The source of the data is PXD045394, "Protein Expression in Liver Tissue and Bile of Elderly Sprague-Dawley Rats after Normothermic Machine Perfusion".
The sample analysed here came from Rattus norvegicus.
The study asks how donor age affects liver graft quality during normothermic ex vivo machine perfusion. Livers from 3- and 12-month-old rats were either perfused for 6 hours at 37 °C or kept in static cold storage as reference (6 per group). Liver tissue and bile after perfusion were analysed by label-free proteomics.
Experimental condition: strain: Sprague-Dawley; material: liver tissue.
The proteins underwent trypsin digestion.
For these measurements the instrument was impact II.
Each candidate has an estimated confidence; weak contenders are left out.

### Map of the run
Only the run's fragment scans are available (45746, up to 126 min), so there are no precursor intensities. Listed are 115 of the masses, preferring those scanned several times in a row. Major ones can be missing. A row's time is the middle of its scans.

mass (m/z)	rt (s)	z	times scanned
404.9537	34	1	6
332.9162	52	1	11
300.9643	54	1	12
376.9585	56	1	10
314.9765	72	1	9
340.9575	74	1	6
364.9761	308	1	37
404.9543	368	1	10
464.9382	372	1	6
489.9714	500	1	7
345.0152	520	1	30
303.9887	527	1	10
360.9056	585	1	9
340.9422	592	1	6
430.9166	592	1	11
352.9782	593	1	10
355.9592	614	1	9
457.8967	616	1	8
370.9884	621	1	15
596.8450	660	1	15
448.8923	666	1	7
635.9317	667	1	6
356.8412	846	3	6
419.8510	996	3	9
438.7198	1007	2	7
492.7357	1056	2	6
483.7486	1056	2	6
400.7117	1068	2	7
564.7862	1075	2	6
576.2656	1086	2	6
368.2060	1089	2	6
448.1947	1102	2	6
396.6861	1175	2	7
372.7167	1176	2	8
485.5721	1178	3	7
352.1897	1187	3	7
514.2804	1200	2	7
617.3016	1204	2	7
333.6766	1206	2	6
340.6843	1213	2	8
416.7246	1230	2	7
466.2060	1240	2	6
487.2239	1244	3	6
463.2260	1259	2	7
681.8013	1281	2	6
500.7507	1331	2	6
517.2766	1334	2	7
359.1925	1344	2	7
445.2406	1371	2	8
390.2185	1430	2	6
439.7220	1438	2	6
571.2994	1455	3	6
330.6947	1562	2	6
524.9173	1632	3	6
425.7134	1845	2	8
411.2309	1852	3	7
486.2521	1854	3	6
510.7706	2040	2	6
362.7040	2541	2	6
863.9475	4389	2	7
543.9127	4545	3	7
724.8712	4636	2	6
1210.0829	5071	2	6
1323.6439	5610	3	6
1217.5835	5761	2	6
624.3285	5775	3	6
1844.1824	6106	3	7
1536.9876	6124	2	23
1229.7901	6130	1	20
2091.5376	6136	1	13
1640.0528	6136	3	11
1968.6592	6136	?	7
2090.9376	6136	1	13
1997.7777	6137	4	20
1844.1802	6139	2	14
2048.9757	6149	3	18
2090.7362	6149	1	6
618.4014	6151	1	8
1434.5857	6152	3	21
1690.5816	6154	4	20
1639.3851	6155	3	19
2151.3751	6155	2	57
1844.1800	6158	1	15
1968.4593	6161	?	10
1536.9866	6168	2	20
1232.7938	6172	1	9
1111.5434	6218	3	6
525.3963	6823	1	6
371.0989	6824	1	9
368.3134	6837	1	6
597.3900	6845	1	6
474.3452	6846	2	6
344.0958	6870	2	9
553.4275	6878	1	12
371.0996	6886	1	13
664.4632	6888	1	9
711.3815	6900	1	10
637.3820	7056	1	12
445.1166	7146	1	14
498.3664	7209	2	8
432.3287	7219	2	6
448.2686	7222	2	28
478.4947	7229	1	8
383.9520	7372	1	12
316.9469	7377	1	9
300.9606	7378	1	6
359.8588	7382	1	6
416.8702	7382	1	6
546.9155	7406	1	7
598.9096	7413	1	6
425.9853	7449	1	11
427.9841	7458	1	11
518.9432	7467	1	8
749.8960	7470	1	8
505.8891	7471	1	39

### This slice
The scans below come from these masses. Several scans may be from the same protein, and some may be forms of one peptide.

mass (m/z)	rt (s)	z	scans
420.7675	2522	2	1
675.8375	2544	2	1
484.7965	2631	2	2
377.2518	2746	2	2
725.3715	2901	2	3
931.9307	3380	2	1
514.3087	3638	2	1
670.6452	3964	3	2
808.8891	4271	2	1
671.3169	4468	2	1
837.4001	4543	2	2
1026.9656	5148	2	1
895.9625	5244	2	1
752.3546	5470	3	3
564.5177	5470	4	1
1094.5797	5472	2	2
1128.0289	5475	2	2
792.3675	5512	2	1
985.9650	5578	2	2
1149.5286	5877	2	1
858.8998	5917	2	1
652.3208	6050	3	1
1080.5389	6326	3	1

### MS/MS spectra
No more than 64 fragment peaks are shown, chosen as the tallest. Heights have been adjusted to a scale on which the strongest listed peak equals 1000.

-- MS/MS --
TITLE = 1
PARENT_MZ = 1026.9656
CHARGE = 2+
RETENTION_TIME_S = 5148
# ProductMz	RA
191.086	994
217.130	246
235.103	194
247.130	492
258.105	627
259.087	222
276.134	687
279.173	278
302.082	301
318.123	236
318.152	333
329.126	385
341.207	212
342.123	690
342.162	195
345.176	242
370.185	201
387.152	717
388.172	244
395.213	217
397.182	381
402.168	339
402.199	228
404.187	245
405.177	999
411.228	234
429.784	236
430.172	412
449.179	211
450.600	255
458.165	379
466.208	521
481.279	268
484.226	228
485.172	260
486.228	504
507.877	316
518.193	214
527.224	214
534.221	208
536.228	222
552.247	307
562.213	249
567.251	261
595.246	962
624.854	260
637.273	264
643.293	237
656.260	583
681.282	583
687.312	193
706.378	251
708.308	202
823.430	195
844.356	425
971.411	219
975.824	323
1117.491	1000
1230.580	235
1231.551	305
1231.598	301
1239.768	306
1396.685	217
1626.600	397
Interpretation: (carb)-FFQEEVIPYHEEWEK (0.40); alternatively anything else (0.60)
Labelled peaks: b3-17 449.179, b3 466.208, b4 595.246, y8 1117.491, y9 1230.580

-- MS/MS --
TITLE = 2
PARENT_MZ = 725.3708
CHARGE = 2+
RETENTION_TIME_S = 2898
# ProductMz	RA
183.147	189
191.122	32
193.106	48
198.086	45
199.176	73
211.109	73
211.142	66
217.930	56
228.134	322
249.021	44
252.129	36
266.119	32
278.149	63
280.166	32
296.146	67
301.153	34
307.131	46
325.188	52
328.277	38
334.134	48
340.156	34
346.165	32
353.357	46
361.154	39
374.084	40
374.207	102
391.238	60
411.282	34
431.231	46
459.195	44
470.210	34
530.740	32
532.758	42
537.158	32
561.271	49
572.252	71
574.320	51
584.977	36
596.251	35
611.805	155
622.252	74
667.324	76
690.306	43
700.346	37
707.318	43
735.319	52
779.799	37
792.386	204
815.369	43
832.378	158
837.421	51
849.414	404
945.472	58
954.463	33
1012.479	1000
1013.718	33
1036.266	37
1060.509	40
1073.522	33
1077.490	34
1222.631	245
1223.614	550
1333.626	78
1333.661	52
Interpretation: VQPIYGGTNEIMK (0.99)
Labelled peaks: b2-17 211.109, b2 228.134, y2 278.149, b3 325.188, y3-17 374.207, y3 391.238, internal PIYG 431.231, y11^2 611.805, y12-17^2 667.324, y7 792.386, y8-17 832.378, y8 849.414, y9 1012.479, y11 1222.631, y12-17 1333.661

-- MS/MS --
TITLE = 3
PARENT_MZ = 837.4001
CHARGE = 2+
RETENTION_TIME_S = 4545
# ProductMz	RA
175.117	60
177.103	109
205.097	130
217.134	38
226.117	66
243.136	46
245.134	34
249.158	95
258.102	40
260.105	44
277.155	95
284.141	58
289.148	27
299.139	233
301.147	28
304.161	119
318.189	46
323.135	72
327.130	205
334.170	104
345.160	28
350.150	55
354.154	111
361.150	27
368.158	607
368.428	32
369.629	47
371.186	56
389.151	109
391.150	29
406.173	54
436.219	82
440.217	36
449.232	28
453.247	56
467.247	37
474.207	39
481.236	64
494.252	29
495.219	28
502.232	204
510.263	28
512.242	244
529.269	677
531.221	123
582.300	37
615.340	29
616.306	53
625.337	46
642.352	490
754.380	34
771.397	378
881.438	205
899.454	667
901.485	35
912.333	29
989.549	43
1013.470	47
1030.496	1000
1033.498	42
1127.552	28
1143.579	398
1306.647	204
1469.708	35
Interpretation: GFYYLMQELPQER (0.99)
Labelled peaks: y1 175.117, a2 177.103, b2 205.097, internal PQ 226.117, internal YL-28 249.158, internal MQ 260.105, internal YL 277.155, internal YY-28 299.139, y2 304.161, internal YY 327.130, b3-18 350.150, b3 368.158, internal YYL 440.217, internal LMQE 502.232, y4-17 512.242, y4 529.269, b4 531.221, y5 642.352, y6-17 754.380, y6 771.397, y7-18 881.438, y7 899.454, y8-17 1013.470, y8 1030.496, y9 1143.579, y10 1306.647, y11 1469.708

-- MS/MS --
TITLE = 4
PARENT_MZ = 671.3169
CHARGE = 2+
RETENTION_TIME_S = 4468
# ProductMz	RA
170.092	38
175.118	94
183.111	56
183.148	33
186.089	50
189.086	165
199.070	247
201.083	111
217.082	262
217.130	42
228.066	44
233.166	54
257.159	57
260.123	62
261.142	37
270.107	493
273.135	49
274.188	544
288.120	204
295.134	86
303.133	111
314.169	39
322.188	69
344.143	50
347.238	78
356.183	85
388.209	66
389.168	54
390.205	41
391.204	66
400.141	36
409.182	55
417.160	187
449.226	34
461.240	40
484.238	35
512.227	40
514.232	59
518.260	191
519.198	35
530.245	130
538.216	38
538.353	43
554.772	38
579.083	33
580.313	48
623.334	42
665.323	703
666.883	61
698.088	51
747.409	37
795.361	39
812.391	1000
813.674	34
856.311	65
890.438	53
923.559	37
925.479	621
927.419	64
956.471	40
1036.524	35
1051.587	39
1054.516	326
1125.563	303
Interpretation: DTAELFFEDVR (0.99)
Labelled peaks: y1 175.118, a2 189.086, b2-18 199.070, b2 217.082, y2-17 257.159, a3 260.123, b3-18 270.107, y2 274.188, b3 288.120, internal AEL 314.169, internal EDV 344.143, a4 389.168, b4 417.160, internal AELF 461.240, b5-18 512.227, y4 518.260, b5 530.245, y9-17^2 554.772, y5 665.323, y6-17 795.361, y6 812.391, y7 925.479, y8-18 1036.524, y8 1054.516, y9 1125.563

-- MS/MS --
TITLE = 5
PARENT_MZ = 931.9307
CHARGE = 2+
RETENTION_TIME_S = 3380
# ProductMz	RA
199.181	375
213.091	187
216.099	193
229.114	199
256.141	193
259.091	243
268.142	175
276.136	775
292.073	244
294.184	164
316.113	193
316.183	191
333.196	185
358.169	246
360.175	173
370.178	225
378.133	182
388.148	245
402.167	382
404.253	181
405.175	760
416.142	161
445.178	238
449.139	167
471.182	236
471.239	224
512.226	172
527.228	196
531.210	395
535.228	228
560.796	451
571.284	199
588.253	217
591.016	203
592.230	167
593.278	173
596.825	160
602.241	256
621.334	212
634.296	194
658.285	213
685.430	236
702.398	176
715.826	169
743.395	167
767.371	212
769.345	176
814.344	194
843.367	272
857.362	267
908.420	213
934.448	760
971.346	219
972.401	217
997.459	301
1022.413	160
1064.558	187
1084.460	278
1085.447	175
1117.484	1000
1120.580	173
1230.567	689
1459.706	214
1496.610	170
Interpretation: FQEEVIPYHEEWEK (0.40); alternatively anything else (0.60)
Labelled peaks: b2 276.136, b3-17 388.148, b3 405.175, internal EEVI 471.239, y6 857.362, y8 1117.484, y9 1230.567

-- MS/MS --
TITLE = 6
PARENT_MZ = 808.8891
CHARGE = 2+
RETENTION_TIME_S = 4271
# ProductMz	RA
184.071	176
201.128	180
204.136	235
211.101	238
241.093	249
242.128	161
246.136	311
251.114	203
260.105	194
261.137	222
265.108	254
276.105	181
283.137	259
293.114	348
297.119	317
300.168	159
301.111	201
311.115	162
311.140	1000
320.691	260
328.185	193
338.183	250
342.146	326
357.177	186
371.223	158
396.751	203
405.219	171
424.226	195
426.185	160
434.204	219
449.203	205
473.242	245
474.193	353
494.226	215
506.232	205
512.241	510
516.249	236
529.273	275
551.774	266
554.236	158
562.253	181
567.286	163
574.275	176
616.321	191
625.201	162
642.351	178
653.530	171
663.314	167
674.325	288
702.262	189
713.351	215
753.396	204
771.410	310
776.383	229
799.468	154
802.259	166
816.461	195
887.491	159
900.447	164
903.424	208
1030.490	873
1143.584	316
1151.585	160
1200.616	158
Compared with scan 3, this peptide measures about 57.02 Da lighter. Shared peaks include that scan's y4, y5, y6, y8 and y9. Shifted by that mass: scan 3's b3 to 311.140 (b2 here).
Interpretation: FYYLMQELPQER (0.99)
Labelled peaks: b2 311.140, y4-17 512.241, y4 529.273, y5 642.351, y6-18 753.396, y6 771.410, y8 1030.490, y9 1143.584

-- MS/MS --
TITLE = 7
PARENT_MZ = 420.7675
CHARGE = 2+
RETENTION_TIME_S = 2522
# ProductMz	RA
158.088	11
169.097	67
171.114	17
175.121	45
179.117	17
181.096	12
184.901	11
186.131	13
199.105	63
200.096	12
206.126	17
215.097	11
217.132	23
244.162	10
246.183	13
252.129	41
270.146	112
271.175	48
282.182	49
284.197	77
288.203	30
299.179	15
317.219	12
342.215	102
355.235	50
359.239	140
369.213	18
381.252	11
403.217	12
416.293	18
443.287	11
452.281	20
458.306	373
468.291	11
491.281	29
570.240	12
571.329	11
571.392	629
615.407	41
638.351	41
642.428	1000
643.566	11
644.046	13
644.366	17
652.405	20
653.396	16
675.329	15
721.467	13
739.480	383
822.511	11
Interpretation: TPALVALR (0.99)
Labelled peaks: internal PA 169.097, a2 171.114, y1 175.121, b2-18 181.096, b2 199.105, b3-18 252.129, b3 270.146, y2-17 271.175, internal PAL 282.182, internal ALV 284.197, y2 288.203, y3-17 342.215, internal ALVA 355.235, y3 359.239, internal PALV 381.252, y4 458.306, y5 571.392, y6 642.428, y7 739.480

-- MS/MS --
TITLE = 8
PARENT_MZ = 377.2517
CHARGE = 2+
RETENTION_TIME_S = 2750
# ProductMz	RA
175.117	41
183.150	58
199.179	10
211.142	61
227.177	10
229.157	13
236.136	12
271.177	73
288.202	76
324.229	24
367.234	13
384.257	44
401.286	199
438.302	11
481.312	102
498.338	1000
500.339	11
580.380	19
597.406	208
Interpretation: GVVPLIR (0.99)
Labelled peaks: y1 175.117, internal PL-28 183.150, internal LI-28 199.179, internal PL 211.142, internal LI 227.177, y2-17 271.177, y2 288.202, internal PLI 324.229, y3-17 384.257, y3 401.286, y4-17 481.312, y4 498.338, y5-17 580.380, y5 597.406

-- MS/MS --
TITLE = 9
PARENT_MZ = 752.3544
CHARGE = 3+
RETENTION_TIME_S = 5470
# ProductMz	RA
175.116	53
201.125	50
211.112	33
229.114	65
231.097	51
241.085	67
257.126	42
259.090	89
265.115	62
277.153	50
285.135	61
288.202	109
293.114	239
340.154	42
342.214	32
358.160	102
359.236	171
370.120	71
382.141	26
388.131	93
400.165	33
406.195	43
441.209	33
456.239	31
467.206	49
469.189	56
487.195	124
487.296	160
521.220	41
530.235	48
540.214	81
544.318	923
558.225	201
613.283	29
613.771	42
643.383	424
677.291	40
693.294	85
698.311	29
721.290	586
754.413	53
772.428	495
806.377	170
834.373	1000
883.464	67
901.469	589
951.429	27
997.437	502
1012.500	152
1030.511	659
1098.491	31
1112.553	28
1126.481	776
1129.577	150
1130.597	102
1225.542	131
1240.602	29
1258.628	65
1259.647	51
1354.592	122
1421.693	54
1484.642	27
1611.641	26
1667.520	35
Interpretation: HFDSAYLYEVEEEVGQAIR (0.99)
Labelled peaks: y1 175.116, internal EE-28 231.097, internal GQA 257.126, internal EE 259.090, internal YL 277.153, b2 285.135, y2 288.202, internal YE 293.114, y3-17 342.214, internal EVE 358.160, y3 359.236, internal EEE 388.131, b3 400.165, internal LYE 406.195, b4-18 469.189, b4 487.195, y4 487.296, internal YEVE 521.220, a5 530.235, b5-18 540.214, y5 544.318, b5 558.225, b10^2 613.283, y6 643.383, a6 693.294, b6 721.290, y7-18 754.413, y7 772.428, a7 806.377, b7 834.373, y8-18 883.464, y8 901.469, b8 997.437, y9-18 1012.500, y9 1030.511, a9 1098.491, y10-17 1112.553, b9 1126.481, y10 1129.577, b10 1225.542, y11-18 1240.602, y11 1258.628, b11 1354.592, y12 1421.693

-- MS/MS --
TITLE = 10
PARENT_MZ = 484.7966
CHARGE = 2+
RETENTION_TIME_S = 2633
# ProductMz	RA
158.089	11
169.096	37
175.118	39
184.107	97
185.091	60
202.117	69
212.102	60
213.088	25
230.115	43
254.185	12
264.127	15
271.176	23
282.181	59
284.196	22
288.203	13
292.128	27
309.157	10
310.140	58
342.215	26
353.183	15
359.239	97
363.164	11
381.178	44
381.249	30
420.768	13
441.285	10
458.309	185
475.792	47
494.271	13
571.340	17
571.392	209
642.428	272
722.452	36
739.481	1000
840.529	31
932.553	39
Against scan 7, the neutral mass is about 128.06 Da heavier. Recurring here: scan 7's y1, y2, y3, y4, y5, y6 and y7.
Interpretation: QTPALVALR (0.99)
Labelled peaks: internal PA 169.096, y1 175.118, a2 202.117, b2-18 212.102, b2-17 213.088, b2 230.115, y2-17 271.176, internal PAL 282.181, internal ALV 284.196, y2 288.203, b3-18 309.157, b3-17 310.140, y3-17 342.215, y3 359.239, b4-17 381.178, internal PALV 381.249, y8^2 420.768, y4-17 441.285, y4 458.309, precursor-18^2 475.792, y5 571.392, y6 642.428, y7-17 722.452, y7 739.481, y8 840.529

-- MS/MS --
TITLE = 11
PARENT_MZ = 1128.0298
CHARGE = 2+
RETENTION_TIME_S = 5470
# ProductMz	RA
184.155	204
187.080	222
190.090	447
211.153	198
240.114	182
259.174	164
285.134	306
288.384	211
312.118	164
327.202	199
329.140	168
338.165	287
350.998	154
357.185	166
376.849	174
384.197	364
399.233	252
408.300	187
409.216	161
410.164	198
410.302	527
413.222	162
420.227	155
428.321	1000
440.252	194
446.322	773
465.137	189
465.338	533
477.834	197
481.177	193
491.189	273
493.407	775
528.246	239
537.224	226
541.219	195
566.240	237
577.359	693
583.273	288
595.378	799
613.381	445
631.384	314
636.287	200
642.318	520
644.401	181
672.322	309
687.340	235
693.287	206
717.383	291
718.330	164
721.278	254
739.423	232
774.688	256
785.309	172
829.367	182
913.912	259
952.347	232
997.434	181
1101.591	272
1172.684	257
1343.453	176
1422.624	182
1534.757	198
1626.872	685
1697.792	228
Interpretation: HFDSAYLYEVEEEVGQAIR (0.60); alternatively anything else (0.40)
Labelled peaks: b2 285.134, b8 997.434, y13 1534.757

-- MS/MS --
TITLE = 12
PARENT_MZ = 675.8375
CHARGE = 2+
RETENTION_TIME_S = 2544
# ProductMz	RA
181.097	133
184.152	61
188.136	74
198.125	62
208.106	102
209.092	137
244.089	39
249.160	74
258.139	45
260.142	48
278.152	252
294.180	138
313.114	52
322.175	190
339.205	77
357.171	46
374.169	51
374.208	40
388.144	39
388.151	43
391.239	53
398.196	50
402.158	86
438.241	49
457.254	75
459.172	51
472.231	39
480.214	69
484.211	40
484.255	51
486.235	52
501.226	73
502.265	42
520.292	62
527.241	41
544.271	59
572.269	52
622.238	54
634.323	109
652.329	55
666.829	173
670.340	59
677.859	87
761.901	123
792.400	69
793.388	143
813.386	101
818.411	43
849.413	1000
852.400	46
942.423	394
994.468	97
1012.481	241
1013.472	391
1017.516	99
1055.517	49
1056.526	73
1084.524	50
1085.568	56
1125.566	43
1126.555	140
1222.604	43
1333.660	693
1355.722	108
Relative to scan 2, the neutral mass is about 99.07 Da lighter. Recurring here: that scan's y2, y3, y7, y8, y9 and y11.
Interpretation: QPIYGGTNEIMK (0.99)
Labelled peaks: a2 198.125, b2-18 208.106, b2-17 209.092, y2-18 260.142, y2 278.152, b3-17 322.175, b3 339.205, y3-17 374.208, y3 391.239, b4-18 484.255, b4 502.265, y5 634.323, precursor-18^2 666.829, y7 792.400, b8-18 813.386, y8 849.413, b9-18 942.423, y9-18 994.468, y9 1012.481, b10-18 1055.517, y10 1125.566, y11 1222.604

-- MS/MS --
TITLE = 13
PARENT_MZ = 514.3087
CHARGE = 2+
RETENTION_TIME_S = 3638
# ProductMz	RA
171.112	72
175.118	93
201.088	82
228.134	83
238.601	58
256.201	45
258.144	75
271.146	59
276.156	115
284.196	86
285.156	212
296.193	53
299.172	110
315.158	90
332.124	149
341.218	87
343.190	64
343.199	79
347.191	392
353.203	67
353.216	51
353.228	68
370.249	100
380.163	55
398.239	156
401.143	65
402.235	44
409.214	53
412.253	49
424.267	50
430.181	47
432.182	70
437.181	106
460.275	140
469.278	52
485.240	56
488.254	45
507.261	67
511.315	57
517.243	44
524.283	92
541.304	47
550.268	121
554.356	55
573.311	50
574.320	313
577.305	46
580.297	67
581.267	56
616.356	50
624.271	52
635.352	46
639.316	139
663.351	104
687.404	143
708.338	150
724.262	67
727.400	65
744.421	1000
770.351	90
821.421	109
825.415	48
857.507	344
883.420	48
Interpretation: GLLGINIAEK (0.99)
Labelled peaks: b2 171.112, internal AE 201.088, internal IN 228.134, a3 256.201, y2-18 258.144, y2 276.156, b3 284.196, internal GIN 285.156, internal NIA 299.172, b4 341.218, y3 347.191, internal LGIN 398.239, internal INIA 412.253, y4 460.275, y5 574.320, y6 687.404, y7-17 727.400, y7 744.421, y8 857.507

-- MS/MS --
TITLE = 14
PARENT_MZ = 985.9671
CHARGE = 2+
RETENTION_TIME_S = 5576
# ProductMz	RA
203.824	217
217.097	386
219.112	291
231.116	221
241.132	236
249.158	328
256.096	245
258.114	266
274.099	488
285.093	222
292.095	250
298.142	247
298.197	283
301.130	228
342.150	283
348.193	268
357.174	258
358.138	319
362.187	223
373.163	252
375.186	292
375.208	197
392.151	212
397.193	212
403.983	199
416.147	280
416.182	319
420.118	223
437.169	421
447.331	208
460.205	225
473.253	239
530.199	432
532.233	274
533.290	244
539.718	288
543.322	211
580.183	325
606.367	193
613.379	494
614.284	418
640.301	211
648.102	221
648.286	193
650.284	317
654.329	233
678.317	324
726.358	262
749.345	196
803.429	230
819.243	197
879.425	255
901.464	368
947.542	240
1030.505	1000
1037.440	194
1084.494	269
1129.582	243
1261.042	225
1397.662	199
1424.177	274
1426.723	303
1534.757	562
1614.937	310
Against scan 9, this peptide measures about 284.12 Da lighter. Recurring here: that scan's y8, y9 and y10. Shifted by that mass: scan 9's b5 to 274.099 (b3 here).
Interpretation: DSAYLYEVEEEVGQAIR (0.80); alternatively anything else (0.20)
Labelled peaks: b3 274.099, b5-18 532.233, y8 901.464, y9 1030.505, y10 1129.582, y13 1534.757

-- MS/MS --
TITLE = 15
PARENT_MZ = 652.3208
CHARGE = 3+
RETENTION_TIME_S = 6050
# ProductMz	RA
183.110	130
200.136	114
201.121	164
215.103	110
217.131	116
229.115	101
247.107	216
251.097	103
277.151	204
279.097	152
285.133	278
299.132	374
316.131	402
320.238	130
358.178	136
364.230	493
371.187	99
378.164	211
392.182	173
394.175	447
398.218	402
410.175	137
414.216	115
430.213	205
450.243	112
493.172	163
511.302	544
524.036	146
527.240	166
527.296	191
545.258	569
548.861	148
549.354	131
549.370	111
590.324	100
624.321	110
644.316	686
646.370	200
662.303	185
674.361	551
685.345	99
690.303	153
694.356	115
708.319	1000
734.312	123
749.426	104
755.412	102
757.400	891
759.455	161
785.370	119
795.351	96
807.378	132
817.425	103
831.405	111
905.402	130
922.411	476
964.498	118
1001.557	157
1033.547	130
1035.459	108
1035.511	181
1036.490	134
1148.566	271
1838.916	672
Interpretation: STQLDYVDLYIIHFPM (0.99)
Labelled peaks: internal LD-28 201.121, internal LD 229.115, y2 247.107, internal LY 277.151, internal DY 279.097, internal HF 285.133, b3-18 299.132, internal IIH 364.230, internal DYV 378.164, y3 394.175, internal IHF 398.218, internal IIHF 511.302, b5-18 527.240, internal YIIH 527.296, b5 545.258, y10^2 624.321, y5 644.316, b6-18 690.303, b6 708.319, y6 757.400, b7 807.378, b8 922.411, y8 1033.547, b9 1035.511, y9 1148.566

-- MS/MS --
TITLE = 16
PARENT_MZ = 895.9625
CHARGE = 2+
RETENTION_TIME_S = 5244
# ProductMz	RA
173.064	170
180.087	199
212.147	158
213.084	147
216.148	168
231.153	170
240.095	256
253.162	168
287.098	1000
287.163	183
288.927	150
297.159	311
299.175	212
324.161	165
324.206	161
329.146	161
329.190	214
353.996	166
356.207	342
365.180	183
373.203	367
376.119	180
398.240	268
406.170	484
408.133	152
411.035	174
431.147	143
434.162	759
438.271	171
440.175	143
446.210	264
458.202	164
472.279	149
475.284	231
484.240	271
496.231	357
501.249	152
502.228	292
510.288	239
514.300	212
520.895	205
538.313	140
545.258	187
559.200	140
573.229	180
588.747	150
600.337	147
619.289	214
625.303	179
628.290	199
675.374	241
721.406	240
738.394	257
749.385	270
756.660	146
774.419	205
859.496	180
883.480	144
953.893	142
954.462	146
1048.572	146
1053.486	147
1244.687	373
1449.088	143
Interpretation: DGNFIPVLGFGTTVPEK (0.75); alternatively anything else (0.25)
Labelled peaks: b3 287.098, y3 373.203, a4 406.170, b4 434.162, y4 472.279, y10 1048.572, y12 1244.687

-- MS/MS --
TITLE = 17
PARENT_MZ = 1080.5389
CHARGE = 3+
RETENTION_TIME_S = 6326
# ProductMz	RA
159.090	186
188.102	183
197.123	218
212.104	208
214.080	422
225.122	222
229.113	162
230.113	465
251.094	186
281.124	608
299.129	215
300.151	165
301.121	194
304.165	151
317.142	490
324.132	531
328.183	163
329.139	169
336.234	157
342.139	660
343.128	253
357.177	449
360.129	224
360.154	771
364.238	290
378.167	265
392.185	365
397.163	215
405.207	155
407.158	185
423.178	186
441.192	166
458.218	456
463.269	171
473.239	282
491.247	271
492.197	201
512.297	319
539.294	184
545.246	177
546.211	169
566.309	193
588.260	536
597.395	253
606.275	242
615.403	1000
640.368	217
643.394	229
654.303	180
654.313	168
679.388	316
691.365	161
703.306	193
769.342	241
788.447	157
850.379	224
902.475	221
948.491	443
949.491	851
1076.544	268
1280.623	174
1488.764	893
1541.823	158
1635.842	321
Interpretation: (carb)-STQLDYVDLYIIHFPMALQPGDIFFPR (0.40); alternatively anything else (0.60)
Labelled peaks: b2-18 214.080, b3-18 342.139, b3-17 343.128, internal QLD 357.177, b3 360.154, internal DYV 378.167, b4 473.239, internal LDYV 491.247, y4 566.309, b5 588.260, y5 679.388, b7 850.379, y8 948.491, y9 1076.544, y13 1488.764, y14 1635.842

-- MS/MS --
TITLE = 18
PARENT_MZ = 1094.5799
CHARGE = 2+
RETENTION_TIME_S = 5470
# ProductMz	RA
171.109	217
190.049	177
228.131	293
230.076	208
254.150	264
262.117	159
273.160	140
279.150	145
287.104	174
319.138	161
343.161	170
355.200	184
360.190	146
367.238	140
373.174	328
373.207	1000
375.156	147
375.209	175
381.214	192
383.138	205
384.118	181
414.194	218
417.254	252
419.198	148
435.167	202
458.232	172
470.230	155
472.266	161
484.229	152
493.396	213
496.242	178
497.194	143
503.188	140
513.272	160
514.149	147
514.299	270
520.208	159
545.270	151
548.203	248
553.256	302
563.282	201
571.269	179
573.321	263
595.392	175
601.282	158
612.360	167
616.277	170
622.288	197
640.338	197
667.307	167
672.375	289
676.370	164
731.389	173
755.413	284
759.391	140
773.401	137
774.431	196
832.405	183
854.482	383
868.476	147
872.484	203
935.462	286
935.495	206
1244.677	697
Interpretation: VALNDGNFIPVLGFGTTVPEK (0.90)
Labelled peaks: b2 171.109, internal GFG 262.117, internal GNF 319.138, internal LND 343.161, y3-18 355.200, y3 373.207, b4-17 381.214, internal ALND 414.194, y4 472.266, b5-17 496.242, b5 513.272, internal PVLGF 514.299, b6-17 553.256, y5 573.321, b7-17 667.307, y7 731.389, y9 935.495, y12 1244.677

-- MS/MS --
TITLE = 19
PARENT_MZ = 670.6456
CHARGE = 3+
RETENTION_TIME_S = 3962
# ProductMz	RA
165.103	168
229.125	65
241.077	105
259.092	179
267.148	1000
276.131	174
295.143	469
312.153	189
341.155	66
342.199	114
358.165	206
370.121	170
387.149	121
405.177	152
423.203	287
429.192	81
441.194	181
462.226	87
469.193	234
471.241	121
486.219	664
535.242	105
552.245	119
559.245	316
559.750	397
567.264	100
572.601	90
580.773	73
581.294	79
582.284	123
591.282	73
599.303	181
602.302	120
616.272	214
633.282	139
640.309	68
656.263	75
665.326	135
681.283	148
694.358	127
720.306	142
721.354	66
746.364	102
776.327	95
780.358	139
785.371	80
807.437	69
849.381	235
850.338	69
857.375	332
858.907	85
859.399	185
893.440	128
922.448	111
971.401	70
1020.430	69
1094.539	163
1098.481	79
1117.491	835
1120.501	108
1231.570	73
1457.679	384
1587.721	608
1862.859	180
Interpretation: FFQEEVIPYHEEWEK (0.99)
Labelled peaks: internal EE 259.092, a2 267.148, internal FQ 276.131, b2 295.143, internal EVI 342.199, internal QEE 387.149, internal FQE 405.177, b3 423.203, y6^2 429.192, y3 462.226, internal EEVI 471.241, internal QEEV 486.219, b4 552.245, y8^2 559.245, y8^2+i 559.750, y13^3 572.601, y4 591.282, internal PYHEE 656.263, y10^2 665.326, b5 681.283, y5 720.306, b6 780.358, y12-18^2 785.371, y13-18^2 849.381, y6 857.375, b7 893.440, y7 1020.430, y8 1117.491, y12 1587.721, y14 1862.859

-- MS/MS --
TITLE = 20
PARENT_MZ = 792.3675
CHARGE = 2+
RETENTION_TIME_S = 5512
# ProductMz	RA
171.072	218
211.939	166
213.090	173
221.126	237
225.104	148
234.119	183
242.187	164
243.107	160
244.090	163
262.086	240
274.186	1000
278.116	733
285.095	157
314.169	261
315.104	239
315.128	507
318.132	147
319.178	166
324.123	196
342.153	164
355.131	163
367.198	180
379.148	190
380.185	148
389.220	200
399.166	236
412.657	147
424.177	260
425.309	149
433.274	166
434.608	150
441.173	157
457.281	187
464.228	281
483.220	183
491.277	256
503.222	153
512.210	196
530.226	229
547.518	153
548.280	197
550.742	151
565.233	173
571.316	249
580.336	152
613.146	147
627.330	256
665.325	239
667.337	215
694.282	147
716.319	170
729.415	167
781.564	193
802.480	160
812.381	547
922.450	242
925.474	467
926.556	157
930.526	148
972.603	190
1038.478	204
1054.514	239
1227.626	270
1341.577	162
Compared with scan 4, this peptide measures about 242.10 Da heavier. Recurring here: scan 4's y2, y5, y6, y7 and y8. Moved by the same mass: scan 4's b3 to 530.226 (b5 here).
Interpretation: (carb)-AQDTAELFFEDVR (0.90)
Labelled peaks: b2 243.107, y2 274.186, internal AEL 314.169, y3 389.220, b4-18 441.173, b5-18 512.210, b5 530.226, y5 665.325, y6 812.381, y7 925.474, y8 1054.514

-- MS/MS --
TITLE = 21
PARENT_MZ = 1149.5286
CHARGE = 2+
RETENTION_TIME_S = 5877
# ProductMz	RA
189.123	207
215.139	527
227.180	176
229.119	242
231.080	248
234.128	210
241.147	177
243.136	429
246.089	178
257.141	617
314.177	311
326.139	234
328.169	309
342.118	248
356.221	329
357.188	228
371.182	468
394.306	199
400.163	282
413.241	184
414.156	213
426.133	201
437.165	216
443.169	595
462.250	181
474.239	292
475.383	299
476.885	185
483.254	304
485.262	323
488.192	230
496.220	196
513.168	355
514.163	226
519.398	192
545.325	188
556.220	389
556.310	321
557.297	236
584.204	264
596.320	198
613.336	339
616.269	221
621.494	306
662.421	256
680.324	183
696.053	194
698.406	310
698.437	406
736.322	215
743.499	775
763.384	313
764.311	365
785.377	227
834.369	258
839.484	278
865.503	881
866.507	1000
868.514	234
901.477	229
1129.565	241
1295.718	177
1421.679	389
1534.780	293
Interpretation: no confident match

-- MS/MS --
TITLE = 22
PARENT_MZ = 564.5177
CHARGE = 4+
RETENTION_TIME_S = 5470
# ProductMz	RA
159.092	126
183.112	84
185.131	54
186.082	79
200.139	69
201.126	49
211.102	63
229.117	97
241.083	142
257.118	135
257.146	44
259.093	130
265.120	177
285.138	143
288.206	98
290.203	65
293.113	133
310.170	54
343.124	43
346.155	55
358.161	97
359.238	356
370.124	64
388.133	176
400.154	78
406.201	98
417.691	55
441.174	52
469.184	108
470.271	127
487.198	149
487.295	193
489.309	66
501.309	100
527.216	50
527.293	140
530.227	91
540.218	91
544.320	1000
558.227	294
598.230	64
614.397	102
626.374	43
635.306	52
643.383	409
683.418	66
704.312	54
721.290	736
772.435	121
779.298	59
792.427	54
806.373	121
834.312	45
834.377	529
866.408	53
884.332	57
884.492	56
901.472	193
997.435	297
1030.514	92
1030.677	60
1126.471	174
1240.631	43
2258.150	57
Same neutral mass as scan 9, in a different charge state and at about the same time. Recurring here: scan 9's y2, y3, y4, y5, y6, y7, y8 and y9.
Interpretation: HFDSAYLYEVEEEVGQAIR (0.99)
Labelled peaks: internal EV 229.117, internal EE-18 241.083, internal EE 259.093, b2 285.138, y2 288.206, internal YE 293.113, internal EVE 358.161, y3 359.238, internal EEE-18 370.124, internal EEE 388.133, b3 400.154, b7^2 417.691, b4-18 469.184, y4-17 470.271, b4 487.198, y4 487.295, y5-17 527.293, b5-18 540.218, y5 544.320, b5 558.227, y6-17 626.374, y6 643.383, b6 721.290, y7 772.435, b7 834.377, y8 901.472, b8 997.435, y9 1030.514, b9 1126.471, y11-18 1240.631

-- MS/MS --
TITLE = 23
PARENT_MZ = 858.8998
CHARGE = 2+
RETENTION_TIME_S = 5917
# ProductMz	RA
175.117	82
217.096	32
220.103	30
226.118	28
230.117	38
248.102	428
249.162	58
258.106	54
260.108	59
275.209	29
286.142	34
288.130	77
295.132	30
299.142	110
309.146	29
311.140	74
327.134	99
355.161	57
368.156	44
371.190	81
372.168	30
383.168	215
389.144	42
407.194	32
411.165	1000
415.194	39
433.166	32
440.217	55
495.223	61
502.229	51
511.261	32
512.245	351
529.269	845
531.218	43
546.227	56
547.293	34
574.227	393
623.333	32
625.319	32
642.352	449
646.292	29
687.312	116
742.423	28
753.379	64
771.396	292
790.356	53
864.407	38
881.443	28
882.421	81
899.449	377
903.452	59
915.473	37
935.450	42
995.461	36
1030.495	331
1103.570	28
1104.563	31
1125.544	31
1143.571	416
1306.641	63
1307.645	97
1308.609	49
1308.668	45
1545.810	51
Relative to scan 3, this peptide measures about 43.00 Da heavier. The peaks in common include scan 3's y1, y4, y5, y6, y7, y8, y9 and y10. Shifted by that mass: that scan's b2 to 248.102, b3 to 411.165, b4 to 574.227.
Interpretation: (carb)-GFYYLMQELPQER (0.90)
Labelled peaks: y1 175.117, internal PQ 226.118, b2 248.102, internal QE 258.106, internal MQ 260.108, internal FY 311.140, internal YY 327.134, internal PQE 355.161, internal QEL 371.190, a3 383.168, internal MQE 389.144, b3 411.165, y3-17 415.194, internal YYL 440.217, internal LMQE 502.229, y4-18 511.261, y4-17 512.245, y4 529.269, b4 574.227, y5 642.352, b5 687.312, y6-18 753.379, y6 771.396, y7-18 881.443, y7-17 882.421, y7 899.449, y8 1030.495, y9 1143.571, y10 1306.641, y10+i 1307.645

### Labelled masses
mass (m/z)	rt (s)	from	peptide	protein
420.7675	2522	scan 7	TPALVALR	Akr1c9
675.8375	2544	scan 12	QPIYGGTNEIMK	Acadl
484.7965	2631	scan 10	QTPALVALR	Akr1c9
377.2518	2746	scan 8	GVVPLIR	Akr1c9
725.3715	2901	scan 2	VQPIYGGTNEIMK	Acadl
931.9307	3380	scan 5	FQEEVIPYHEEWEK (only a guess)	Acadl, if the peptide is right
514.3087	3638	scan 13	GLLGINIAEK	Acadl
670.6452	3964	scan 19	FFQEEVIPYHEEWEK	Acadl
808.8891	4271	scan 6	FYYLMQELPQER	Acadl
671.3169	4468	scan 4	DTAELFFEDVR	Acadl
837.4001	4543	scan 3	GFYYLMQELPQER	Acadl
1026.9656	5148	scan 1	(carb)-FFQEEVIPYHEEWEK (only a guess)	Acadl, if the peptide is right
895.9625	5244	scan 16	DGNFIPVLGFGTTVPEK (uncertain)	Akr1c9, if the peptide is right
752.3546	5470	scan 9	HFDSAYLYEVEEEVGQAIR	Akr1c9
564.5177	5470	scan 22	HFDSAYLYEVEEEVGQAIR	Akr1c9
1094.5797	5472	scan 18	VALNDGNFIPVLGFGTTVPEK	Akr1c9
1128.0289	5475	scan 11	HFDSAYLYEVEEEVGQAIR (uncertain)	Akr1c9, if the peptide is right
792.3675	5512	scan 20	(carb)-AQDTAELFFEDVR	Acadl
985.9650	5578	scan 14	DSAYLYEVEEEVGQAIR (uncertain)	Akr1c9, if the peptide is right
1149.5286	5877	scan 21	unknown	-
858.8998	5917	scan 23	(carb)-GFYYLMQELPQER	Acadl
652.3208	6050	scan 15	STQLDYVDLYIIHFPM	Akr1c9
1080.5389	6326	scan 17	(carb)-STQLDYVDLYIIHFPMALQPGDIFFPR (only a guess)	Akr1c9, if the peptide is right

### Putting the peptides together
- Scans 2, 3, 4, 6, 12, 13, 19, 20 and 23: 8 peptides of Long-chain specific acyl-CoA dehydrogenase, mitochondrial (Acadl, P15650). These scans cover residues 67-81, 97-106, 255-267, 280-292 and 407-419 of its 430 residues. Scans 1 and 5 may belong here too.
- Scans 7, 8, 9, 10, 15, 18 and 22: 6 peptides of 3-alpha-hydroxysteroid dehydrogenase (Akr1c9, P23457). These scans cover residues 8-28, 48-66, 105-120, 250-258 and 264-270 of its 322 residues. Scans 11, 14, 16 and 17 may belong here too.